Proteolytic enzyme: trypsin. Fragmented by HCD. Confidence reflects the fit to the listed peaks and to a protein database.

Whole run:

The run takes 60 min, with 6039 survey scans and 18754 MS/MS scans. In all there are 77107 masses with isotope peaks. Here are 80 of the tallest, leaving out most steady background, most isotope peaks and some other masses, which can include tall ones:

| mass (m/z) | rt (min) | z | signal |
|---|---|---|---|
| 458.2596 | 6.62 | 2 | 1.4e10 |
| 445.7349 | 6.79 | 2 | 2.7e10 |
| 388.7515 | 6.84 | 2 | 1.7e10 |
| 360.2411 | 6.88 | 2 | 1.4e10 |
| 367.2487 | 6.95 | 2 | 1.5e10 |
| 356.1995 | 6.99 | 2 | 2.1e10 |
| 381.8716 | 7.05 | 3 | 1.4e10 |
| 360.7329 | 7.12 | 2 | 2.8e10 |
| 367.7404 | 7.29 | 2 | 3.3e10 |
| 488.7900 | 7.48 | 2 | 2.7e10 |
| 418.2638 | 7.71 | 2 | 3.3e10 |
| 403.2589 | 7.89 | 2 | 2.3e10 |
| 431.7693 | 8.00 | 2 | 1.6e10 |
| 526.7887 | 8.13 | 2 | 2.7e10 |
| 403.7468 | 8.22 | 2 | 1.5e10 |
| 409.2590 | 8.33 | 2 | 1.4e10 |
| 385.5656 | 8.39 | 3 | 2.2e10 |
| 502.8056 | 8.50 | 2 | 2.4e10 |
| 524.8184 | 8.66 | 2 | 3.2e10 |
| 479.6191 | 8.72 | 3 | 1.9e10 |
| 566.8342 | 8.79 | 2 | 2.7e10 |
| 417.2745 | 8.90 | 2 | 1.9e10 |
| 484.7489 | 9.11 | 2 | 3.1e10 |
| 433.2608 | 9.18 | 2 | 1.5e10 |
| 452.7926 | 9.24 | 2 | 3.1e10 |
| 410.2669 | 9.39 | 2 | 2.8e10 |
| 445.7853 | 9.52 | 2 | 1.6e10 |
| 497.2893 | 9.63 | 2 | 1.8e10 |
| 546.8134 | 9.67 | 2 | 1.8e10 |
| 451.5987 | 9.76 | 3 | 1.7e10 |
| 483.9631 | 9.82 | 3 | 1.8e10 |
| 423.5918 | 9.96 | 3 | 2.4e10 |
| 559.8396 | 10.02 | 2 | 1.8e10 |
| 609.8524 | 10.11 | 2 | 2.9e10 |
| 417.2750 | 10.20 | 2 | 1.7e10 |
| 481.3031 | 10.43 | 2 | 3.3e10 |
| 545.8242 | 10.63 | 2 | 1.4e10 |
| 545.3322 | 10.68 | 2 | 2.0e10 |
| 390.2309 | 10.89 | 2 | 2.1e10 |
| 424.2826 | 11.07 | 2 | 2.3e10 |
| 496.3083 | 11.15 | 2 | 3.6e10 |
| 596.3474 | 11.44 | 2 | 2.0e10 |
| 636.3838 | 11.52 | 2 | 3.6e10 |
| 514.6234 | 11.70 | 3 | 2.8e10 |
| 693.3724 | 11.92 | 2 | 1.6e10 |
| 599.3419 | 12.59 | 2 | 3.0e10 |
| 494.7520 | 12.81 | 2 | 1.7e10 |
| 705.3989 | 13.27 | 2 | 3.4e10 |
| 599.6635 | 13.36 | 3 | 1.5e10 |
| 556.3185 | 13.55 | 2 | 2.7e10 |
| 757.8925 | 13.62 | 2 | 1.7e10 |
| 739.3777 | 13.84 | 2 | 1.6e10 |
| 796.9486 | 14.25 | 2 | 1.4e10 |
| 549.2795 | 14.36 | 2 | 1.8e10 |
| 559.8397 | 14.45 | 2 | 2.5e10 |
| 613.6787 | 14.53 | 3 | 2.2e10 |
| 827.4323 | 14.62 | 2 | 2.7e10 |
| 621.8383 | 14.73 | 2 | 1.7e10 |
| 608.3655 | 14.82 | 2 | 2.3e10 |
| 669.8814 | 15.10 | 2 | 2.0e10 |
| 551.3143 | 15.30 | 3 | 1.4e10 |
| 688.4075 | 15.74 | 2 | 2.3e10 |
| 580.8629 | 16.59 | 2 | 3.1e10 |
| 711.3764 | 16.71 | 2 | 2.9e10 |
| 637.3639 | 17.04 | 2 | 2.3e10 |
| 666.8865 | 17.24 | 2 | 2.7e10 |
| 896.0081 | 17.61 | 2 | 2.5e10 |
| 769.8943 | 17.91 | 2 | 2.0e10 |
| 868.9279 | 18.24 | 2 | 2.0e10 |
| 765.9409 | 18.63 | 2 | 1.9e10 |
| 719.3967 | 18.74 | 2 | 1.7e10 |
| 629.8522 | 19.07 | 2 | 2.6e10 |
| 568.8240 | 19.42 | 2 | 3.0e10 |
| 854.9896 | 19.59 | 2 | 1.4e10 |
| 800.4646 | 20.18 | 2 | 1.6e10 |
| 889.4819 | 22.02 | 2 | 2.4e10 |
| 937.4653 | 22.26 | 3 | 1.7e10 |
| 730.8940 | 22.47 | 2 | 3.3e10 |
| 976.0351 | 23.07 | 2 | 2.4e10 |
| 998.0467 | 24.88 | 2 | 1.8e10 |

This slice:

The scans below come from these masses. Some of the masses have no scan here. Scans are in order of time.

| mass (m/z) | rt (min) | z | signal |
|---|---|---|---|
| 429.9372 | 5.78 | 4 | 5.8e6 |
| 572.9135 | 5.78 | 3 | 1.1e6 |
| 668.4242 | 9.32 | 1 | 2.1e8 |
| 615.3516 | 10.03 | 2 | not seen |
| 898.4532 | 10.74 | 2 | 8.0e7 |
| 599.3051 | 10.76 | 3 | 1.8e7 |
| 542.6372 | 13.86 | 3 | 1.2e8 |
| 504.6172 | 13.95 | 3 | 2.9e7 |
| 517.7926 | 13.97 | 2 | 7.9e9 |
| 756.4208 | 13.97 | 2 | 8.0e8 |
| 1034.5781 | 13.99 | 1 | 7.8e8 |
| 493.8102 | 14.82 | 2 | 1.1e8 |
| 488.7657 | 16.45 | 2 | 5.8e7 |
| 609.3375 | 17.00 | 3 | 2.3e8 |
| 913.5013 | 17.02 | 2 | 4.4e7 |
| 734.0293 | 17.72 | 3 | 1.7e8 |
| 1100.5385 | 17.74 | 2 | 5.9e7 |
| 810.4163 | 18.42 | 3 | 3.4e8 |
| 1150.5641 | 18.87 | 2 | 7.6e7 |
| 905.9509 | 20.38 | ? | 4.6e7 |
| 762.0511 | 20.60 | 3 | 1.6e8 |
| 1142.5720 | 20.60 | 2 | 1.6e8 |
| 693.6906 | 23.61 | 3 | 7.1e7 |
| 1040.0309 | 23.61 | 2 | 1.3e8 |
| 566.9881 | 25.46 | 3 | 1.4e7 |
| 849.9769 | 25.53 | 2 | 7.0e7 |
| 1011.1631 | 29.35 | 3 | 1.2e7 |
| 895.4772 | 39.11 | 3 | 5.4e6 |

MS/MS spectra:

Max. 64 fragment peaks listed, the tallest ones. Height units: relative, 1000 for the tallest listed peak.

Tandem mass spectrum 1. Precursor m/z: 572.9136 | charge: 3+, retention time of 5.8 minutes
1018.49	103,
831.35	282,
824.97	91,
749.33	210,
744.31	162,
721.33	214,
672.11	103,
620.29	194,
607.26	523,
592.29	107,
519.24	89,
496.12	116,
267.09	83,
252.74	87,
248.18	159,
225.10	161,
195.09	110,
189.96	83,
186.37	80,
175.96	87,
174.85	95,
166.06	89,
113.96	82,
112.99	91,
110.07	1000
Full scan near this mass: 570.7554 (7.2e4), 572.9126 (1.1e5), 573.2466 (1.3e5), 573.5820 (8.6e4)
Leading candidate: (+229.16)-ETC(+57.02)EHSHGQC(+57.02)SR [probable]
Fragment assignments: 607.26: y5, 744.31: y6, 831.35: y7, 620.29: b3, 749.33: b4, 592.29: a3, 721.33: a4, 195.09: int HG, 225.10: int HS, 110.07: H immonium

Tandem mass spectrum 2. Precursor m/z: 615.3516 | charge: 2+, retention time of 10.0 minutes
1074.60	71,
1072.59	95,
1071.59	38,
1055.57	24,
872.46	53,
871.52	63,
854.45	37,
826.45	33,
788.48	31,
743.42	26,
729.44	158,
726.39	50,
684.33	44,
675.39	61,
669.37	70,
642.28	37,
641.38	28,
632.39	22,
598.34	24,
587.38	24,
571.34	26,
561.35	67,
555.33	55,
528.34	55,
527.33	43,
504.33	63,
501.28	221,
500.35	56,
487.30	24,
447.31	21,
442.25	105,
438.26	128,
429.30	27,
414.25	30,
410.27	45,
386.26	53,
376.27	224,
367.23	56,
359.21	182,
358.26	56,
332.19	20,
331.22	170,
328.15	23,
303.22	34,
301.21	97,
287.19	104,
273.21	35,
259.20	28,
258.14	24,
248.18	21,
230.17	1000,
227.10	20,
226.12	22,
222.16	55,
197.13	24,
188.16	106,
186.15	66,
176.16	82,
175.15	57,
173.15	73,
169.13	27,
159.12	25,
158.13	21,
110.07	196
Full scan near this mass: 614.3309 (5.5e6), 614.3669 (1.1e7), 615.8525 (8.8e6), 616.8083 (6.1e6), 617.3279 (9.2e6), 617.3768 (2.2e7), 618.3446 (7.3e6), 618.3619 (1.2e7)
Leading candidate: (+229.16)-HAMDVAK(+229.16) [secure]
Fragment assignments: 376.27: y1, 447.31: y2, 367.23: b1, 438.26: b2, 684.33: b4, 358.26: y1-18, 429.30: y2-18, 410.27: a2, 110.07: H immonium, 230.17: tag ion

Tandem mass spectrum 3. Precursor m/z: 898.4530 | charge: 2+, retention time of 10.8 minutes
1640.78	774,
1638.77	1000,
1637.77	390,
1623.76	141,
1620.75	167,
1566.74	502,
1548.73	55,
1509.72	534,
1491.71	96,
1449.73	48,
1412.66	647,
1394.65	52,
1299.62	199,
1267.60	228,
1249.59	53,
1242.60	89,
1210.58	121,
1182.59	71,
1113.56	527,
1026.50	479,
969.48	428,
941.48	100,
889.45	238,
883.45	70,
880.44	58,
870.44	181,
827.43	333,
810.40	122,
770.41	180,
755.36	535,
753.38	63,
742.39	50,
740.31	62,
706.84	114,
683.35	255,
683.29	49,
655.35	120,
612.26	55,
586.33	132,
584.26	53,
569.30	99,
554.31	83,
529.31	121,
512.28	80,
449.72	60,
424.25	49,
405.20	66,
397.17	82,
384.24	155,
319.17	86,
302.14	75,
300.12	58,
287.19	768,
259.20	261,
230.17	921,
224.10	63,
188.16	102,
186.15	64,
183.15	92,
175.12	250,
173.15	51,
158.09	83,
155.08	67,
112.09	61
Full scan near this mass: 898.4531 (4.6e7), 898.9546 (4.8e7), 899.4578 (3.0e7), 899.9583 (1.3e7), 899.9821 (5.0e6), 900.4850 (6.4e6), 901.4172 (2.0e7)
Leading candidate: (+229.16)-GPP(+15.99)GESGAAGPSGPIGSR [probable]
Fragment assignments: 175.12: y1, 319.17: y3, 529.31: y5, 586.33: y6, 770.41: y8, 827.43: y9, 1113.56: y13, 1242.60: y14, 1299.62: y15, 1412.66: y16, 706.84: y16^2, 1509.72: y17, 755.36: y17^2, 287.19: b1, 384.24: b2, 554.31: b4, 683.35: b5, 969.48: b9, 1026.50: b10, 1210.58: b12, 1267.60: b13, 158.09: y1-17, 302.14: y3-17, 512.28: y5-17, 569.30: y6-17, 753.38: y8-17, 810.40: y9-17, 1394.65: y16-18, 1491.71: y17-18, 1249.59: b13-18, 259.20: a1, 655.35: a5, 941.48: a9, 1182.59: a12, 889.45: parent-18^2, 155.08: int GP, 300.12: int P(+15.99)GE, 397.17: int PP(+15.99)GE, 112.09: R-17 immonium, 230.17: tag ion

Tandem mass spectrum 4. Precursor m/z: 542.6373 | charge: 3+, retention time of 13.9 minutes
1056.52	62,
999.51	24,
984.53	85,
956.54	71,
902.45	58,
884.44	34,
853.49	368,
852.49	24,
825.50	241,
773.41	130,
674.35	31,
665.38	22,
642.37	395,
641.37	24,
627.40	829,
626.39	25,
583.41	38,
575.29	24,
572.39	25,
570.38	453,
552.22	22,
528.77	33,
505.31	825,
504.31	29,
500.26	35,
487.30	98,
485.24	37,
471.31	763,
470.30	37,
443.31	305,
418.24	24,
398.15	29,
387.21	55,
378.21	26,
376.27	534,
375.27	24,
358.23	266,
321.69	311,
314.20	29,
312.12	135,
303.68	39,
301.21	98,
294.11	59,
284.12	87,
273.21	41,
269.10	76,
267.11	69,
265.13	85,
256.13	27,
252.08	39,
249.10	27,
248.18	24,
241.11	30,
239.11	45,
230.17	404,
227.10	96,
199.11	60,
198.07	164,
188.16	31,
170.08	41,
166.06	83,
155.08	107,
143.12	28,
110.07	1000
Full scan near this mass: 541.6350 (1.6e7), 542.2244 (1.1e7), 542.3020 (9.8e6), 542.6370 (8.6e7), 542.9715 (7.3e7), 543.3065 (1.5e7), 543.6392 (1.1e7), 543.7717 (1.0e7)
Leading candidate: (+229.16)-AGLVGPEMHEK(+229.16) [secure]
Fragment assignments: 376.27: y1, 505.31: y2, 642.37: y3, 321.69: y3^2, 773.41: y4, 387.21: y4^2, 902.45: y5, 999.51: y6, 500.26: y6^2, 1056.52: y7, 528.77: y7^2, 301.21: b1, 358.23: b2, 471.31: b3, 570.38: b4, 627.40: b5, 853.49: b7, 984.53: b8, 487.30: y2-18, 884.44: y5-18, 273.21: a1, 443.31: a3, 825.50: a7, 956.54: a8, 155.08: int GP, 199.11: int PE-28, 227.10: int PE, 239.11: int HE-28, 241.11: int MH-28, 249.10: int HE-18, 267.11: int HE, 269.10: int MH, 284.12: int GPE, 398.15: int EMH, 110.07: H immonium, 230.17: tag ion

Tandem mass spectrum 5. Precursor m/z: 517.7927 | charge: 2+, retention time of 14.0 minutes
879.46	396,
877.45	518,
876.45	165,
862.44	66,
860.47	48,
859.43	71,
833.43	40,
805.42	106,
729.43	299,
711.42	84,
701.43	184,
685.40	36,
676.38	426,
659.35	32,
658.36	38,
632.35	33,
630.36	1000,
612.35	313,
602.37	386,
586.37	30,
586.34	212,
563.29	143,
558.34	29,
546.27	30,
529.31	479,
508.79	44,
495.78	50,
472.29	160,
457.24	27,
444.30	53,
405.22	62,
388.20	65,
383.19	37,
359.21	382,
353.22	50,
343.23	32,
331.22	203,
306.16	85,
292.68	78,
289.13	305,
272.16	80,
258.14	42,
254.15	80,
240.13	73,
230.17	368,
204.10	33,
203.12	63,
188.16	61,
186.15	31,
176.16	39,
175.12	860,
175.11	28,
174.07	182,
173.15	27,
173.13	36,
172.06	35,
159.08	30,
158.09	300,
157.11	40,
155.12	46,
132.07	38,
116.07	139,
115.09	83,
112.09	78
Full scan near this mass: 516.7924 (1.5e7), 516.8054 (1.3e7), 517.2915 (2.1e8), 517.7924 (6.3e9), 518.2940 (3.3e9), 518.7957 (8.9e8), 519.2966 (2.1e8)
Leading candidate: (+229.16)-ELGTVMR [probable]
Fragment assignments: 175.12: y1, 306.16: y2, 405.22: y3, 563.29: y5, 676.38: y6, 359.21: b1, 472.29: b2, 529.31: b3, 630.36: b4, 729.43: b5, 860.47: b6, 157.11: y1-18, 158.09: y1-17, 289.13: y2-17, 388.20: y3-17, 546.27: y5-17, 658.36: y6-18, 659.35: y6-17, 612.35: b4-18, 711.42: b5-18, 331.22: a1, 444.30: a2, 602.37: a4, 701.43: a5, 508.79: parent-18^2, 159.08: int GT, 240.13: int GTV-18, 254.15: int LGT-18, 258.14: int GTV, 272.16: int LGT, 112.09: R-17 immonium, 230.17: tag ion

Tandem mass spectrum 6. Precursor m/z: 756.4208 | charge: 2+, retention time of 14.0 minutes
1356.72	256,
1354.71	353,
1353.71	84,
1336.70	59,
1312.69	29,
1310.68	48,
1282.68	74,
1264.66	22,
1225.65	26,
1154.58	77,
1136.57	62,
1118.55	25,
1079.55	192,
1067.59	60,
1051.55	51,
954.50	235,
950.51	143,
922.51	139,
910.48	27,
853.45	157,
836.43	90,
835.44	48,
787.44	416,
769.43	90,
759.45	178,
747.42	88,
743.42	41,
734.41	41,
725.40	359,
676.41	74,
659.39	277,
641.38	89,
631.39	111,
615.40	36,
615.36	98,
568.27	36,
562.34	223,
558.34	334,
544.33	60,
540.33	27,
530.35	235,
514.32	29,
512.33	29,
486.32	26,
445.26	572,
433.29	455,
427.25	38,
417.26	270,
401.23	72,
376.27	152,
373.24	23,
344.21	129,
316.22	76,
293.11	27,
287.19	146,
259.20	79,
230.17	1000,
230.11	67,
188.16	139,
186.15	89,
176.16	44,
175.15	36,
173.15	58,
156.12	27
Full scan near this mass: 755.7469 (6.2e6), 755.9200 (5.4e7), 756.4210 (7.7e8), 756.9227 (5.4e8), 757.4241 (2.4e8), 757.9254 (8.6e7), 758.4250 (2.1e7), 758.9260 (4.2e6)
Leading candidate: (+229.16)-GGTLTQYEGK(+229.16) [secure]
Fragment assignments: 376.27: y1, 433.29: y2, 562.34: y3, 725.40: y4, 853.45: y5, 954.50: y6, 1067.59: y7, 1225.65: y9, 287.19: b1, 344.21: b2, 445.26: b3, 558.34: b4, 659.39: b5, 787.44: b6, 950.51: b7, 1079.55: b8, 1136.57: b9, 544.33: y3-18, 835.44: y5-18, 836.43: y5-17, 427.25: b3-18, 540.33: b4-18, 641.38: b5-18, 769.43: b6-18, 259.20: a1, 316.22: a2, 417.26: a3, 530.35: a4, 631.39: a5, 759.45: a6, 922.51: a7, 1051.55: a8, 747.42: parent-18^2, 230.11: int TQ, 293.11: int YE, 230.17: tag ion

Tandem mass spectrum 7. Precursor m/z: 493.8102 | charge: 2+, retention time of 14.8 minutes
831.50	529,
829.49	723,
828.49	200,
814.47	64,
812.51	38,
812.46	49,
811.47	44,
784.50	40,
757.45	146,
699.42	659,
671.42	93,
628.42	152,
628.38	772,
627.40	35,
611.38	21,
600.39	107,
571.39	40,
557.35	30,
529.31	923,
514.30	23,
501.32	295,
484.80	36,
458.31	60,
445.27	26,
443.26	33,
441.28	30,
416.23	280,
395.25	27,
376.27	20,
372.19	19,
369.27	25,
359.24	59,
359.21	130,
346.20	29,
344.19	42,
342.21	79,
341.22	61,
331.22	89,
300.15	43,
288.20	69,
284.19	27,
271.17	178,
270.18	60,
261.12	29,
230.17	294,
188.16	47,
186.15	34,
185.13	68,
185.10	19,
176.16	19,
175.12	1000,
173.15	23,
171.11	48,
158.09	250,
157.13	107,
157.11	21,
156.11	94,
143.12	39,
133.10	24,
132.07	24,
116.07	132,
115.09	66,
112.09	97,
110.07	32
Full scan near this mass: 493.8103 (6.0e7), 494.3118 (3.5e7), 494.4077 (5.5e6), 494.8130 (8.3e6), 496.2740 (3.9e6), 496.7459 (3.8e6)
Leading candidate: (+229.16)-EGIVALR [probable]
Fragment assignments: 175.12: y1, 288.20: y2, 359.24: y3, 458.31: y4, 571.39: y5, 628.42: y6, 359.21: b1, 416.23: b2, 529.31: b3, 628.38: b4, 699.42: b5, 812.51: b6, 157.11: y1-18, 158.09: y1-17, 271.17: y2-17, 342.21: y3-17, 441.28: y4-17, 611.38: y6-17, 331.22: a1, 501.32: a3, 600.39: a4, 671.42: a5, 784.50: a6, 484.80: parent-18^2, 143.12: int GI-28, 157.13: int AL-28, 171.11: int GI, 185.13: int AL, 270.18: int GIV, 284.19: int IVA, 341.22: int GIVA, 112.09: R-17 immonium, 230.17: tag ion

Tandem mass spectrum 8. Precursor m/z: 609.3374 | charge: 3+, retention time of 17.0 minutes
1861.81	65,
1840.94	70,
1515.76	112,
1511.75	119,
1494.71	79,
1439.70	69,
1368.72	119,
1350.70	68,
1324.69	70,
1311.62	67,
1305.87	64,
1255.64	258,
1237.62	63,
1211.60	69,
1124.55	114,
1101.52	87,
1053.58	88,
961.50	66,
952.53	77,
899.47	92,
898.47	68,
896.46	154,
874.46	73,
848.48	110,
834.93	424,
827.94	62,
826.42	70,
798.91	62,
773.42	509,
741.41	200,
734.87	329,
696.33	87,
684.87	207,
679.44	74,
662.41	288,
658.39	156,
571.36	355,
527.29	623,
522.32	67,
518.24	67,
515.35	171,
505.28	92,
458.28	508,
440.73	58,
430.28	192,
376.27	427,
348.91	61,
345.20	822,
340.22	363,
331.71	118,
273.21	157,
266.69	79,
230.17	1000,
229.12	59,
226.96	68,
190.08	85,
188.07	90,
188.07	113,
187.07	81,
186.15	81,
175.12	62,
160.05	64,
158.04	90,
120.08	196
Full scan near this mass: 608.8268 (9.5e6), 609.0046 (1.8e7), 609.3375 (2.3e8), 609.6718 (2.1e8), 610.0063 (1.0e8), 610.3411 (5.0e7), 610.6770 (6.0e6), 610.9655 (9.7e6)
Leading candidate: (+229.16)-DIISDTSGEFRK(+229.16) [secure]
Fragment assignments: 376.27: y1, 266.69: y2^2, 679.44: y3, 340.22: y3^2, 952.53: y6, 1053.58: y7, 527.29: y7^2, 1255.64: y9, 1368.72: y10, 684.87: y10^2, 741.41: y11^2, 345.20: b1, 458.28: b2, 571.36: b3, 658.39: b4, 773.42: b5, 874.46: b6, 961.50: b7, 515.35: y2-17, 662.41: y3-17, 331.71: y3-17^2, 848.48: y5-17, 1237.62: y9-18, 430.28: a2, 187.07: int GE, 120.08: F immonium, 230.17: tag ion

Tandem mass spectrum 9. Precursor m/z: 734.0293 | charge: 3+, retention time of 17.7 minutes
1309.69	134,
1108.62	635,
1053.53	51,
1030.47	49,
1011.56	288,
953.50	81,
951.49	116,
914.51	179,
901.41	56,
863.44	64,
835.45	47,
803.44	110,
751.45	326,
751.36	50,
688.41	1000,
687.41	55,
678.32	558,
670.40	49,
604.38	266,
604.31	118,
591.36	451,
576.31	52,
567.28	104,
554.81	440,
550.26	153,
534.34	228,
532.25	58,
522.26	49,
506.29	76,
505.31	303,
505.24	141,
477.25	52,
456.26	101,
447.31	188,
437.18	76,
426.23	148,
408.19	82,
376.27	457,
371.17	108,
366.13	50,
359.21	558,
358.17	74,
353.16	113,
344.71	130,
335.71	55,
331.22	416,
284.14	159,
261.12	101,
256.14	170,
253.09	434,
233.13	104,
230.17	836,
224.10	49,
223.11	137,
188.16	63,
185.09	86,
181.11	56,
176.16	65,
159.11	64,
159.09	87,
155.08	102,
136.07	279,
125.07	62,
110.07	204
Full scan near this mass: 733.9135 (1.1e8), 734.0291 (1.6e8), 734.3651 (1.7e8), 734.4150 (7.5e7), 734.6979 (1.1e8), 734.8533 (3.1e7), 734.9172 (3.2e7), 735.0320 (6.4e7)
Leading candidate: HDPSLQPWSVSYDPGSAK(+229.16) [secure]
Fragment assignments: 376.27: y1, 447.31: y2, 534.34: y3, 591.36: y4, 688.41: y5, 344.71: y5^2, 803.44: y6, 1053.53: y8, 253.09: b2, 437.18: b4, 550.26: b5, 678.32: b6, 670.40: y5-18, 335.71: y5-18^2, 532.25: b5-18, 1030.47: b9-18, 522.26: a5, 353.16: int PWS-18, 366.13: int SYD, 371.17: int PWS, 426.23: int PSLQ, 110.07: H immonium, 136.07: Y immonium, 159.09: W immonium, 230.17: tag ion

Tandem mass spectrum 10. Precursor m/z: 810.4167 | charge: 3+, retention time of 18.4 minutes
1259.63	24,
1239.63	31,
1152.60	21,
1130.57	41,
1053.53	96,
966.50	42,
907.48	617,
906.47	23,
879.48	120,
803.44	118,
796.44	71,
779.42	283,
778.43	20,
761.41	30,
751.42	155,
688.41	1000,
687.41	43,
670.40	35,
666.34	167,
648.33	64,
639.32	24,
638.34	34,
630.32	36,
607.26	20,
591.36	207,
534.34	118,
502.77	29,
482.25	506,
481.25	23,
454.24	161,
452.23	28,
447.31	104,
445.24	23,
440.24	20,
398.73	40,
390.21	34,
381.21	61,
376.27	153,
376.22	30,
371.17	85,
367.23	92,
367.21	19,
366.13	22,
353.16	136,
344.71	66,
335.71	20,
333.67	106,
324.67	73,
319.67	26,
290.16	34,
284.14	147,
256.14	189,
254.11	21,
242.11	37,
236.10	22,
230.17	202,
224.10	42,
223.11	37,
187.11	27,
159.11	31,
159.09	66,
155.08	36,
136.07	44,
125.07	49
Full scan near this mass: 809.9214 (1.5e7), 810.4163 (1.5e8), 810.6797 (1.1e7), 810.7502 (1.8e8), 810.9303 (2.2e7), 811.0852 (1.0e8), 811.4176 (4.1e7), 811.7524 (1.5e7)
Compared with scan 9, this peptide measures about 229.16 Da heavier. The peaks in common include scan 9's y1, y2, y3, y4, y5, y5^2, y6 and y8. Moved by the same mass: that scan's b2 to 482.25, b4 to 666.34, b5 to 779.42, b6 to 907.48.
Leading candidate: (+229.16)-HDPSLQPWSVSYDPGSAK(+229.16) [secure]
Fragment assignments: 376.27: y1, 447.31: y2, 534.34: y3, 591.36: y4, 688.41: y5, 344.71: y5^2, 803.44: y6, 966.50: y7, 1053.53: y8, 1152.60: y9, 1239.63: y10, 367.23: b1, 482.25: b2, 290.16: b3^2, 666.34: b4, 333.67: b4^2, 779.42: b5, 390.21: b5^2, 907.48: b6, 454.24: b6^2, 502.77: b7^2, 639.32: b9^2, 670.40: y5-18, 335.71: y5-18^2, 648.33: b4-18, 324.67: b4-18^2, 761.41: b5-18, 381.21: b5-18^2, 445.24: b6-18^2, 1259.63: b9-18, 630.32: b9-18^2, 638.34: a4, 751.42: a5, 879.48: a6, 155.08: int PG, 159.11: int SV-28, 187.11: int SV, 224.10: int PGS-18, 242.11: int PGS, 256.14: int PW-28, 284.14: int PW, 353.16: int PWS-18, 366.13: int SYD, 371.17: int PWS, 136.07: Y immonium, 159.09: W immonium, 230.17: tag ion

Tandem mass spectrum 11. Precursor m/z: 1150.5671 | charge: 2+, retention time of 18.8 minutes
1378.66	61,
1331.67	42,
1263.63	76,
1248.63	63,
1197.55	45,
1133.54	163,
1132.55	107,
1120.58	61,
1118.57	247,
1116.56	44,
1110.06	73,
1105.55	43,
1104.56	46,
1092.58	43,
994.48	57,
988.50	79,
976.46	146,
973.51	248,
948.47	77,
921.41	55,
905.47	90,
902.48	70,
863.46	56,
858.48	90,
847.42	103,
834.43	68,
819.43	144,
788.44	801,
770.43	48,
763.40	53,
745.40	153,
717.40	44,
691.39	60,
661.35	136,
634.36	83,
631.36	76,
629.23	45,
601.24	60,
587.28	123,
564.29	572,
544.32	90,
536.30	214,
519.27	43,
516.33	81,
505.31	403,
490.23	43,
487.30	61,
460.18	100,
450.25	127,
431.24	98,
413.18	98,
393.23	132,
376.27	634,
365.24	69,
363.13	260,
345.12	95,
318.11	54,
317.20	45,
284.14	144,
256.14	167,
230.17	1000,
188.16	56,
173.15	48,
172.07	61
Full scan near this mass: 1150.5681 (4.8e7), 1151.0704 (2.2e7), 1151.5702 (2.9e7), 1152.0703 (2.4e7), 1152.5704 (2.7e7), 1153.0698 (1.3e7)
Leading candidate: (+229.16)-SNLSNIDFQM(+15.99)AAEEEK(+229.16) [secure]
Fragment assignments: 376.27: y1, 505.31: y2, 634.36: y3, 763.40: y4, 834.43: y5, 905.47: y6, 317.20: b1, 431.24: b2, 544.32: b3, 631.36: b4, 745.40: b5, 858.48: b6, 973.51: b7, 1120.58: b8, 1248.63: b9, 487.30: y2-18, 988.50: y7-64, 1116.56: y8-64, 1263.63: y9-64, 1378.66: y10-64, 1331.67: b10-64, 516.33: a3, 717.40: a5, 1092.58: a8, 1118.57: parent-64^2, 490.23: int NIDF, 230.17: tag ion

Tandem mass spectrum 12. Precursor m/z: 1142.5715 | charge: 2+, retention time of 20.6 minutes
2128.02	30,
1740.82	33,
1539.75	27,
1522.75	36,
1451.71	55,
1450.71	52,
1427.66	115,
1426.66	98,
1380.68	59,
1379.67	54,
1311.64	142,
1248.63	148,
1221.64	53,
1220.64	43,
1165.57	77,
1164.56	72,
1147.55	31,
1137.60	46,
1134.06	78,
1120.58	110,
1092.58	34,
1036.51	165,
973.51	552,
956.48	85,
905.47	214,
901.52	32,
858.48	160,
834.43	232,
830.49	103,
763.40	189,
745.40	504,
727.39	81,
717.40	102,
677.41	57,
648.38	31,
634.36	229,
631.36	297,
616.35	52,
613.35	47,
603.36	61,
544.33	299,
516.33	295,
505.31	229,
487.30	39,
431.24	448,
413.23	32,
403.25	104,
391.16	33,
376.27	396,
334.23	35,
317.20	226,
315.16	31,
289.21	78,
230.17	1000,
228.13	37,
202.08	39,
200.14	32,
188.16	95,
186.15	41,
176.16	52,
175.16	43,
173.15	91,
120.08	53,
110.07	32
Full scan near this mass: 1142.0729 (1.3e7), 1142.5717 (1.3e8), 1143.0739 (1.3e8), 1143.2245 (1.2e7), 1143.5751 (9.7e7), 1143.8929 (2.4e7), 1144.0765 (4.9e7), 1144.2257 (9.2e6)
Against scan 11, this peptide measures about 15.99 Da lighter. Recurring here: scan 11's b8, b9, y1, y2, y3, y4, y5 and y6.
Leading candidate: (+229.16)-SNLSNIDFQMAAEEEK(+229.16) [secure]
Fragment assignments: 376.27: y1, 505.31: y2, 634.36: y3, 763.40: y4, 834.43: y5, 905.47: y6, 1036.51: y7, 1164.56: y8, 1311.64: y9, 1426.66: y10, 1539.75: y11, 1740.82: y13, 317.20: b1, 431.24: b2, 544.33: b3, 631.36: b4, 745.40: b5, 858.48: b6, 973.51: b7, 1120.58: b8, 1248.63: b9, 1379.67: b10, 1450.71: b11, 487.30: y2-18, 616.35: y3-18, 1147.55: y8-17, 413.23: b2-18, 613.35: b4-18, 727.39: b5-18, 956.48: b7-17, 289.21: a1, 403.25: a2, 516.33: a3, 603.36: a4, 717.40: a5, 830.49: a6, 1092.58: a8, 1220.64: a9, 1134.06: parent-17^2, 200.14: int NL-28, 202.08: int SN, 228.13: int NL, 315.16: int NLS, 391.16: int DFQ, 120.08: F immonium, 230.17: tag ion, 1165.57: y8 iso1, 1221.64: a9 iso1, 1380.68: b10 iso1, 1427.66: y10 iso1, 1451.71: b11 iso1

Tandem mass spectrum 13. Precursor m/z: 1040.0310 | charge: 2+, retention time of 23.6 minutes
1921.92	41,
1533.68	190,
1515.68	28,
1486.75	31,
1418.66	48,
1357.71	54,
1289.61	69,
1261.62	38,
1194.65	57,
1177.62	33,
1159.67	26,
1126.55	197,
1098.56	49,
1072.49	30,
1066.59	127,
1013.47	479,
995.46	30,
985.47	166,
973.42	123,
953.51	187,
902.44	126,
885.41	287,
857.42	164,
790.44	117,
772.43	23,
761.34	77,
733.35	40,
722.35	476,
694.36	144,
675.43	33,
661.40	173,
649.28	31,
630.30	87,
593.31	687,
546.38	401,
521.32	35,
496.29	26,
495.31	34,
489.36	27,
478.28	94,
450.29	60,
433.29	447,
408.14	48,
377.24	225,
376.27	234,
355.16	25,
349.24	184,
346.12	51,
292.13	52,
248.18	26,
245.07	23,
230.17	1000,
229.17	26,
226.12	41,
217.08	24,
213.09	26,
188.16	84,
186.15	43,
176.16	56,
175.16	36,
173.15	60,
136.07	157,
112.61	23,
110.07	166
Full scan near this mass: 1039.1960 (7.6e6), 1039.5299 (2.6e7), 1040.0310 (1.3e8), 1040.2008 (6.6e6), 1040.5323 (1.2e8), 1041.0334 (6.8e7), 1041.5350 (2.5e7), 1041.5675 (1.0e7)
Leading candidate: (+229.16)-FTDEYQLYEDIGK(+229.16) [secure]
Fragment assignments: 376.27: y1, 433.29: y2, 546.38: y3, 661.40: y4, 790.44: y5, 953.51: y6, 1066.59: y7, 1194.65: y8, 1357.71: y9, 1486.75: y10, 377.24: b1, 478.28: b2, 593.31: b3, 722.35: b4, 885.41: b5, 1013.47: b6, 1126.55: b7, 1289.61: b8, 1418.66: b9, 1533.68: b10, 772.43: y5-18, 1177.62: y8-17, 995.46: b6-18, 1515.68: b10-18, 349.24: a1, 450.29: a2, 694.36: a4, 857.42: a5, 985.47: a6, 1098.56: a7, 1261.62: a8, 217.08: int TD, 245.07: int DE, 292.13: int YQ, 346.12: int TDE, 408.14: int DEY, 136.07: Y immonium, 230.17: tag ion
Probable co-eluting peptide: (+229.16)-DNGNMPDVPSHPQEPLGPSLEWLK(+229.16) (3+), giving 489.36: y2, 630.30: b4, 675.43: y3, 761.34: b5, 973.42: b7, 1072.49: b8

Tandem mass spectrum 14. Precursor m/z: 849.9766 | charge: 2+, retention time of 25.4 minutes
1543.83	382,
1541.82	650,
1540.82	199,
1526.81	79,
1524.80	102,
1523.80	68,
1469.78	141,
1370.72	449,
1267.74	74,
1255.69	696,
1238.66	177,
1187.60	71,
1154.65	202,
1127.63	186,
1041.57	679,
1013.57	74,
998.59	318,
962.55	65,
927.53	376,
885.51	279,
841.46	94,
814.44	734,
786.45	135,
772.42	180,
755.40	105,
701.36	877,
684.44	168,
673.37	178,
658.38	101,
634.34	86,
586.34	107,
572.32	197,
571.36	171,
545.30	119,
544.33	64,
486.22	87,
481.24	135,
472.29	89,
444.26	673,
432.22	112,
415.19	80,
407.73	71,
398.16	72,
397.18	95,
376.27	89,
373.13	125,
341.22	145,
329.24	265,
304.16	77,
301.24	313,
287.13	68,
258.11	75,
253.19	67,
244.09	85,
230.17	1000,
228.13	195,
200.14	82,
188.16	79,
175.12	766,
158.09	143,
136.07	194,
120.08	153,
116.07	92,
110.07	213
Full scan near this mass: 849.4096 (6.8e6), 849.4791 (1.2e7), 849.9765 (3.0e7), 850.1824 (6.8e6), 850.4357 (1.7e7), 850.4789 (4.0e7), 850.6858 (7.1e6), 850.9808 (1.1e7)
Leading candidate: (+229.16)-VDQEIINIIQER [secure]
Fragment assignments: 175.12: y1, 304.16: y2, 432.22: y3, 545.30: y4, 658.38: y5, 772.42: y6, 885.51: y7, 998.59: y8, 1127.63: y9, 1255.69: y10, 1370.72: y11, 329.24: b1, 444.26: b2, 572.32: b3, 701.36: b4, 814.44: b5, 927.53: b6, 1041.57: b7, 1154.65: b8, 1267.74: b9, 158.09: y1-17, 287.13: y2-17, 415.19: y3-17, 755.40: y6-17, 1238.66: y10-17, 301.24: a1, 544.33: a3, 673.37: a4, 786.45: a5, 1013.57: a7, 841.46: parent-17^2, 200.14: int IN-28, 228.13: int IN, 244.09: int DQ, 258.11: int QE, 341.22: int IIN, 373.13: int DQE, 486.22: int DQEI, 230.17: tag ion

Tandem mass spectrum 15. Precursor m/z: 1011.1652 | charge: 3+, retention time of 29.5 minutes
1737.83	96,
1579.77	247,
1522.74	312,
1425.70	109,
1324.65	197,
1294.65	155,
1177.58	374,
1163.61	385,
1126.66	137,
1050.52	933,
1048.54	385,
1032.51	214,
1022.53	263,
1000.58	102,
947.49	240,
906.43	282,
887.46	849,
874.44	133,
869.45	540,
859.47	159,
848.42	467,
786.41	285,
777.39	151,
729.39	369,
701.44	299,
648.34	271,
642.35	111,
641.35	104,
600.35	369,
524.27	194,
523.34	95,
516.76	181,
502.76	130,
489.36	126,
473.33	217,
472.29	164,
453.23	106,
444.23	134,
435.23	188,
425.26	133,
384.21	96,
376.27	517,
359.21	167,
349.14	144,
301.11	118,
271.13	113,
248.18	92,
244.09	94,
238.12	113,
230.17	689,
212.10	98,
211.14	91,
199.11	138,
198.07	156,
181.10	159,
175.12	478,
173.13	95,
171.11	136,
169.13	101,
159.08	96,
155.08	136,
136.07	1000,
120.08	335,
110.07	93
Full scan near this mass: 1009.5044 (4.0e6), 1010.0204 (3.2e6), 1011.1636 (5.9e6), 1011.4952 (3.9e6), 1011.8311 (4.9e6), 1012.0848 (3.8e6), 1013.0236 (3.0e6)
Leading candidate: (+229.16)-ELQEGTYIMSAGPTFETVAESC(+57.02)LLR [secure]
Fragment assignments: 175.12: y1, 648.34: y5, 777.39: y6, 848.42: y7, 947.49: y8, 1048.54: y9, 1177.58: y10, 1324.65: y11, 1425.70: y12, 1522.74: y13, 1579.77: y14, 1737.83: y16, 359.21: b1, 472.29: b2, 600.35: b3, 729.39: b4, 786.41: b5, 887.46: b6, 1050.52: b7, 1163.61: b8, 1294.65: b9, 869.45: b6-18, 1032.51: b7-18, 1022.53: a7, 155.08: int GP, 159.08: int GT, 171.11: int VA, 181.10: int PT-18, 199.11: int PT, 120.08: F immonium, 136.07: Y immonium, 230.17: tag ion

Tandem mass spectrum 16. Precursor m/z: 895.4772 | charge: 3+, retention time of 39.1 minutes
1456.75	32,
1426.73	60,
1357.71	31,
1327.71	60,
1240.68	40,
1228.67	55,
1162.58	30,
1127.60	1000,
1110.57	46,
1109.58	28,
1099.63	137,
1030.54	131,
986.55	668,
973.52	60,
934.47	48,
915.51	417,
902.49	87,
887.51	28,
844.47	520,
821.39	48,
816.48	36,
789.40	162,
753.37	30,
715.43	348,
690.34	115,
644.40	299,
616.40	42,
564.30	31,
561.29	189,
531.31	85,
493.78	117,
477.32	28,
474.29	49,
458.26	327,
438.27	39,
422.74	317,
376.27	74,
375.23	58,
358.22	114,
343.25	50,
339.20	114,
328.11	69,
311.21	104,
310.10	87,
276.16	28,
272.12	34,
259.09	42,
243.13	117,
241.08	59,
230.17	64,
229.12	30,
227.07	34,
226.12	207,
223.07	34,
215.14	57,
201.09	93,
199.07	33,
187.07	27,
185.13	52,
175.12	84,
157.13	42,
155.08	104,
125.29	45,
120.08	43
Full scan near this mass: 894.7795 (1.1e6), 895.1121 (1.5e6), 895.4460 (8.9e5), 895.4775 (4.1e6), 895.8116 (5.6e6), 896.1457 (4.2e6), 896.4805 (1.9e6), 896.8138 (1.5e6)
Leading candidate: (+229.16)-LMGLAEAALEESLPGAIVEGEVTR [secure]
Fragment assignments: 175.12: y1, 276.16: y2, 375.23: y3, 561.29: y5, 690.34: y6, 789.40: y7, 902.49: y8, 973.52: y9, 1030.54: y10, 1127.60: y11, 564.30: y11^2, 1240.68: y12, 1327.71: y13, 1456.75: y14, 343.25: b1, 474.29: b2, 531.31: b3, 644.40: b4, 715.43: b5, 844.47: b6, 915.51: b7, 986.55: b8, 1099.63: b9, 1228.67: b10, 1357.71: b11, 1109.58: y11-18, 1110.57: y11-17, 1162.58: y23-18^2, 1426.73: b12-18, 616.40: a4, 816.48: a6, 887.51: a7, 155.08: int PG, 157.13: int LA-28, 185.13: int LA, 187.07: int EG, 201.09: int AE, 215.14: int LE-28, 226.12: int PGA, 229.12: int VE, 241.08: int EE-18, 243.13: int LE, 259.09: int EE, 272.12: int AEA, 339.20: int LPGA, 438.27: int PGAIV, 230.17: tag ion

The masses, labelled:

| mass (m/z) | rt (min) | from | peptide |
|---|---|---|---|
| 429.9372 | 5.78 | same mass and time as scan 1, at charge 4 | (+229.16)-ETC(+57.02)EHSHGQC(+57.02)SR |
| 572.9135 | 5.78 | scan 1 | (+229.16)-ETC(+57.02)EHSHGQC(+57.02)SR |
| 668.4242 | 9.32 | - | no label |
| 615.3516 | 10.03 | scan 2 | (+229.16)-HAMDVAK(+229.16) |
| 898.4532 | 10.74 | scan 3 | (+229.16)-GPP(+15.99)GESGAAGPSGPIGSR |
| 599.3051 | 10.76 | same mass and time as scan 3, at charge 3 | (+229.16)-GPP(+15.99)GESGAAGPSGPIGSR |
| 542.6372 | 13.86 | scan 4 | (+229.16)-AGLVGPEMHEK(+229.16) |
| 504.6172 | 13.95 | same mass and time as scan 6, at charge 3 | (+229.16)-GGTLTQYEGK(+229.16) |
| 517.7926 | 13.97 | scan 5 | (+229.16)-ELGTVMR |
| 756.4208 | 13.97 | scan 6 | (+229.16)-GGTLTQYEGK(+229.16) |
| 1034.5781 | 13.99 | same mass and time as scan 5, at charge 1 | (+229.16)-ELGTVMR |
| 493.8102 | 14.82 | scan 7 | (+229.16)-EGIVALR |
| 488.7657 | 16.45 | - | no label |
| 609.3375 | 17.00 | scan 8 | (+229.16)-DIISDTSGEFRK(+229.16) |
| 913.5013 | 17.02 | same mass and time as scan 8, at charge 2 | (+229.16)-DIISDTSGEFRK(+229.16) |
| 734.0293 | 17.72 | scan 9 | HDPSLQPWSVSYDPGSAK(+229.16) |
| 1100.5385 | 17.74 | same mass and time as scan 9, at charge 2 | HDPSLQPWSVSYDPGSAK(+229.16) |
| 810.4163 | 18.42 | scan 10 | (+229.16)-HDPSLQPWSVSYDPGSAK(+229.16) |
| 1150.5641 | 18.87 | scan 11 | (+229.16)-SNLSNIDFQM(+15.99)AAEEEK(+229.16) |
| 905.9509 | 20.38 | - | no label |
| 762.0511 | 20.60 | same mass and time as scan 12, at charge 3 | (+229.16)-SNLSNIDFQMAAEEEK(+229.16) |
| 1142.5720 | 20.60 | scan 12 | (+229.16)-SNLSNIDFQMAAEEEK(+229.16) |
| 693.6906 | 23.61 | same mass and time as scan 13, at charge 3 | (+229.16)-FTDEYQLYEDIGK(+229.16) |
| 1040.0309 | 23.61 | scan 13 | (+229.16)-FTDEYQLYEDIGK(+229.16) |
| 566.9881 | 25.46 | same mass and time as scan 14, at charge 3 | (+229.16)-VDQEIINIIQER |
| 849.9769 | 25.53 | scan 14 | (+229.16)-VDQEIINIIQER |
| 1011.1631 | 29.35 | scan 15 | (+229.16)-ELQEGTYIMSAGPTFETVAESC(+57.02)LLR |
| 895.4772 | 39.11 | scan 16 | (+229.16)-LMGLAEAALEESLPGAIVEGEVTR |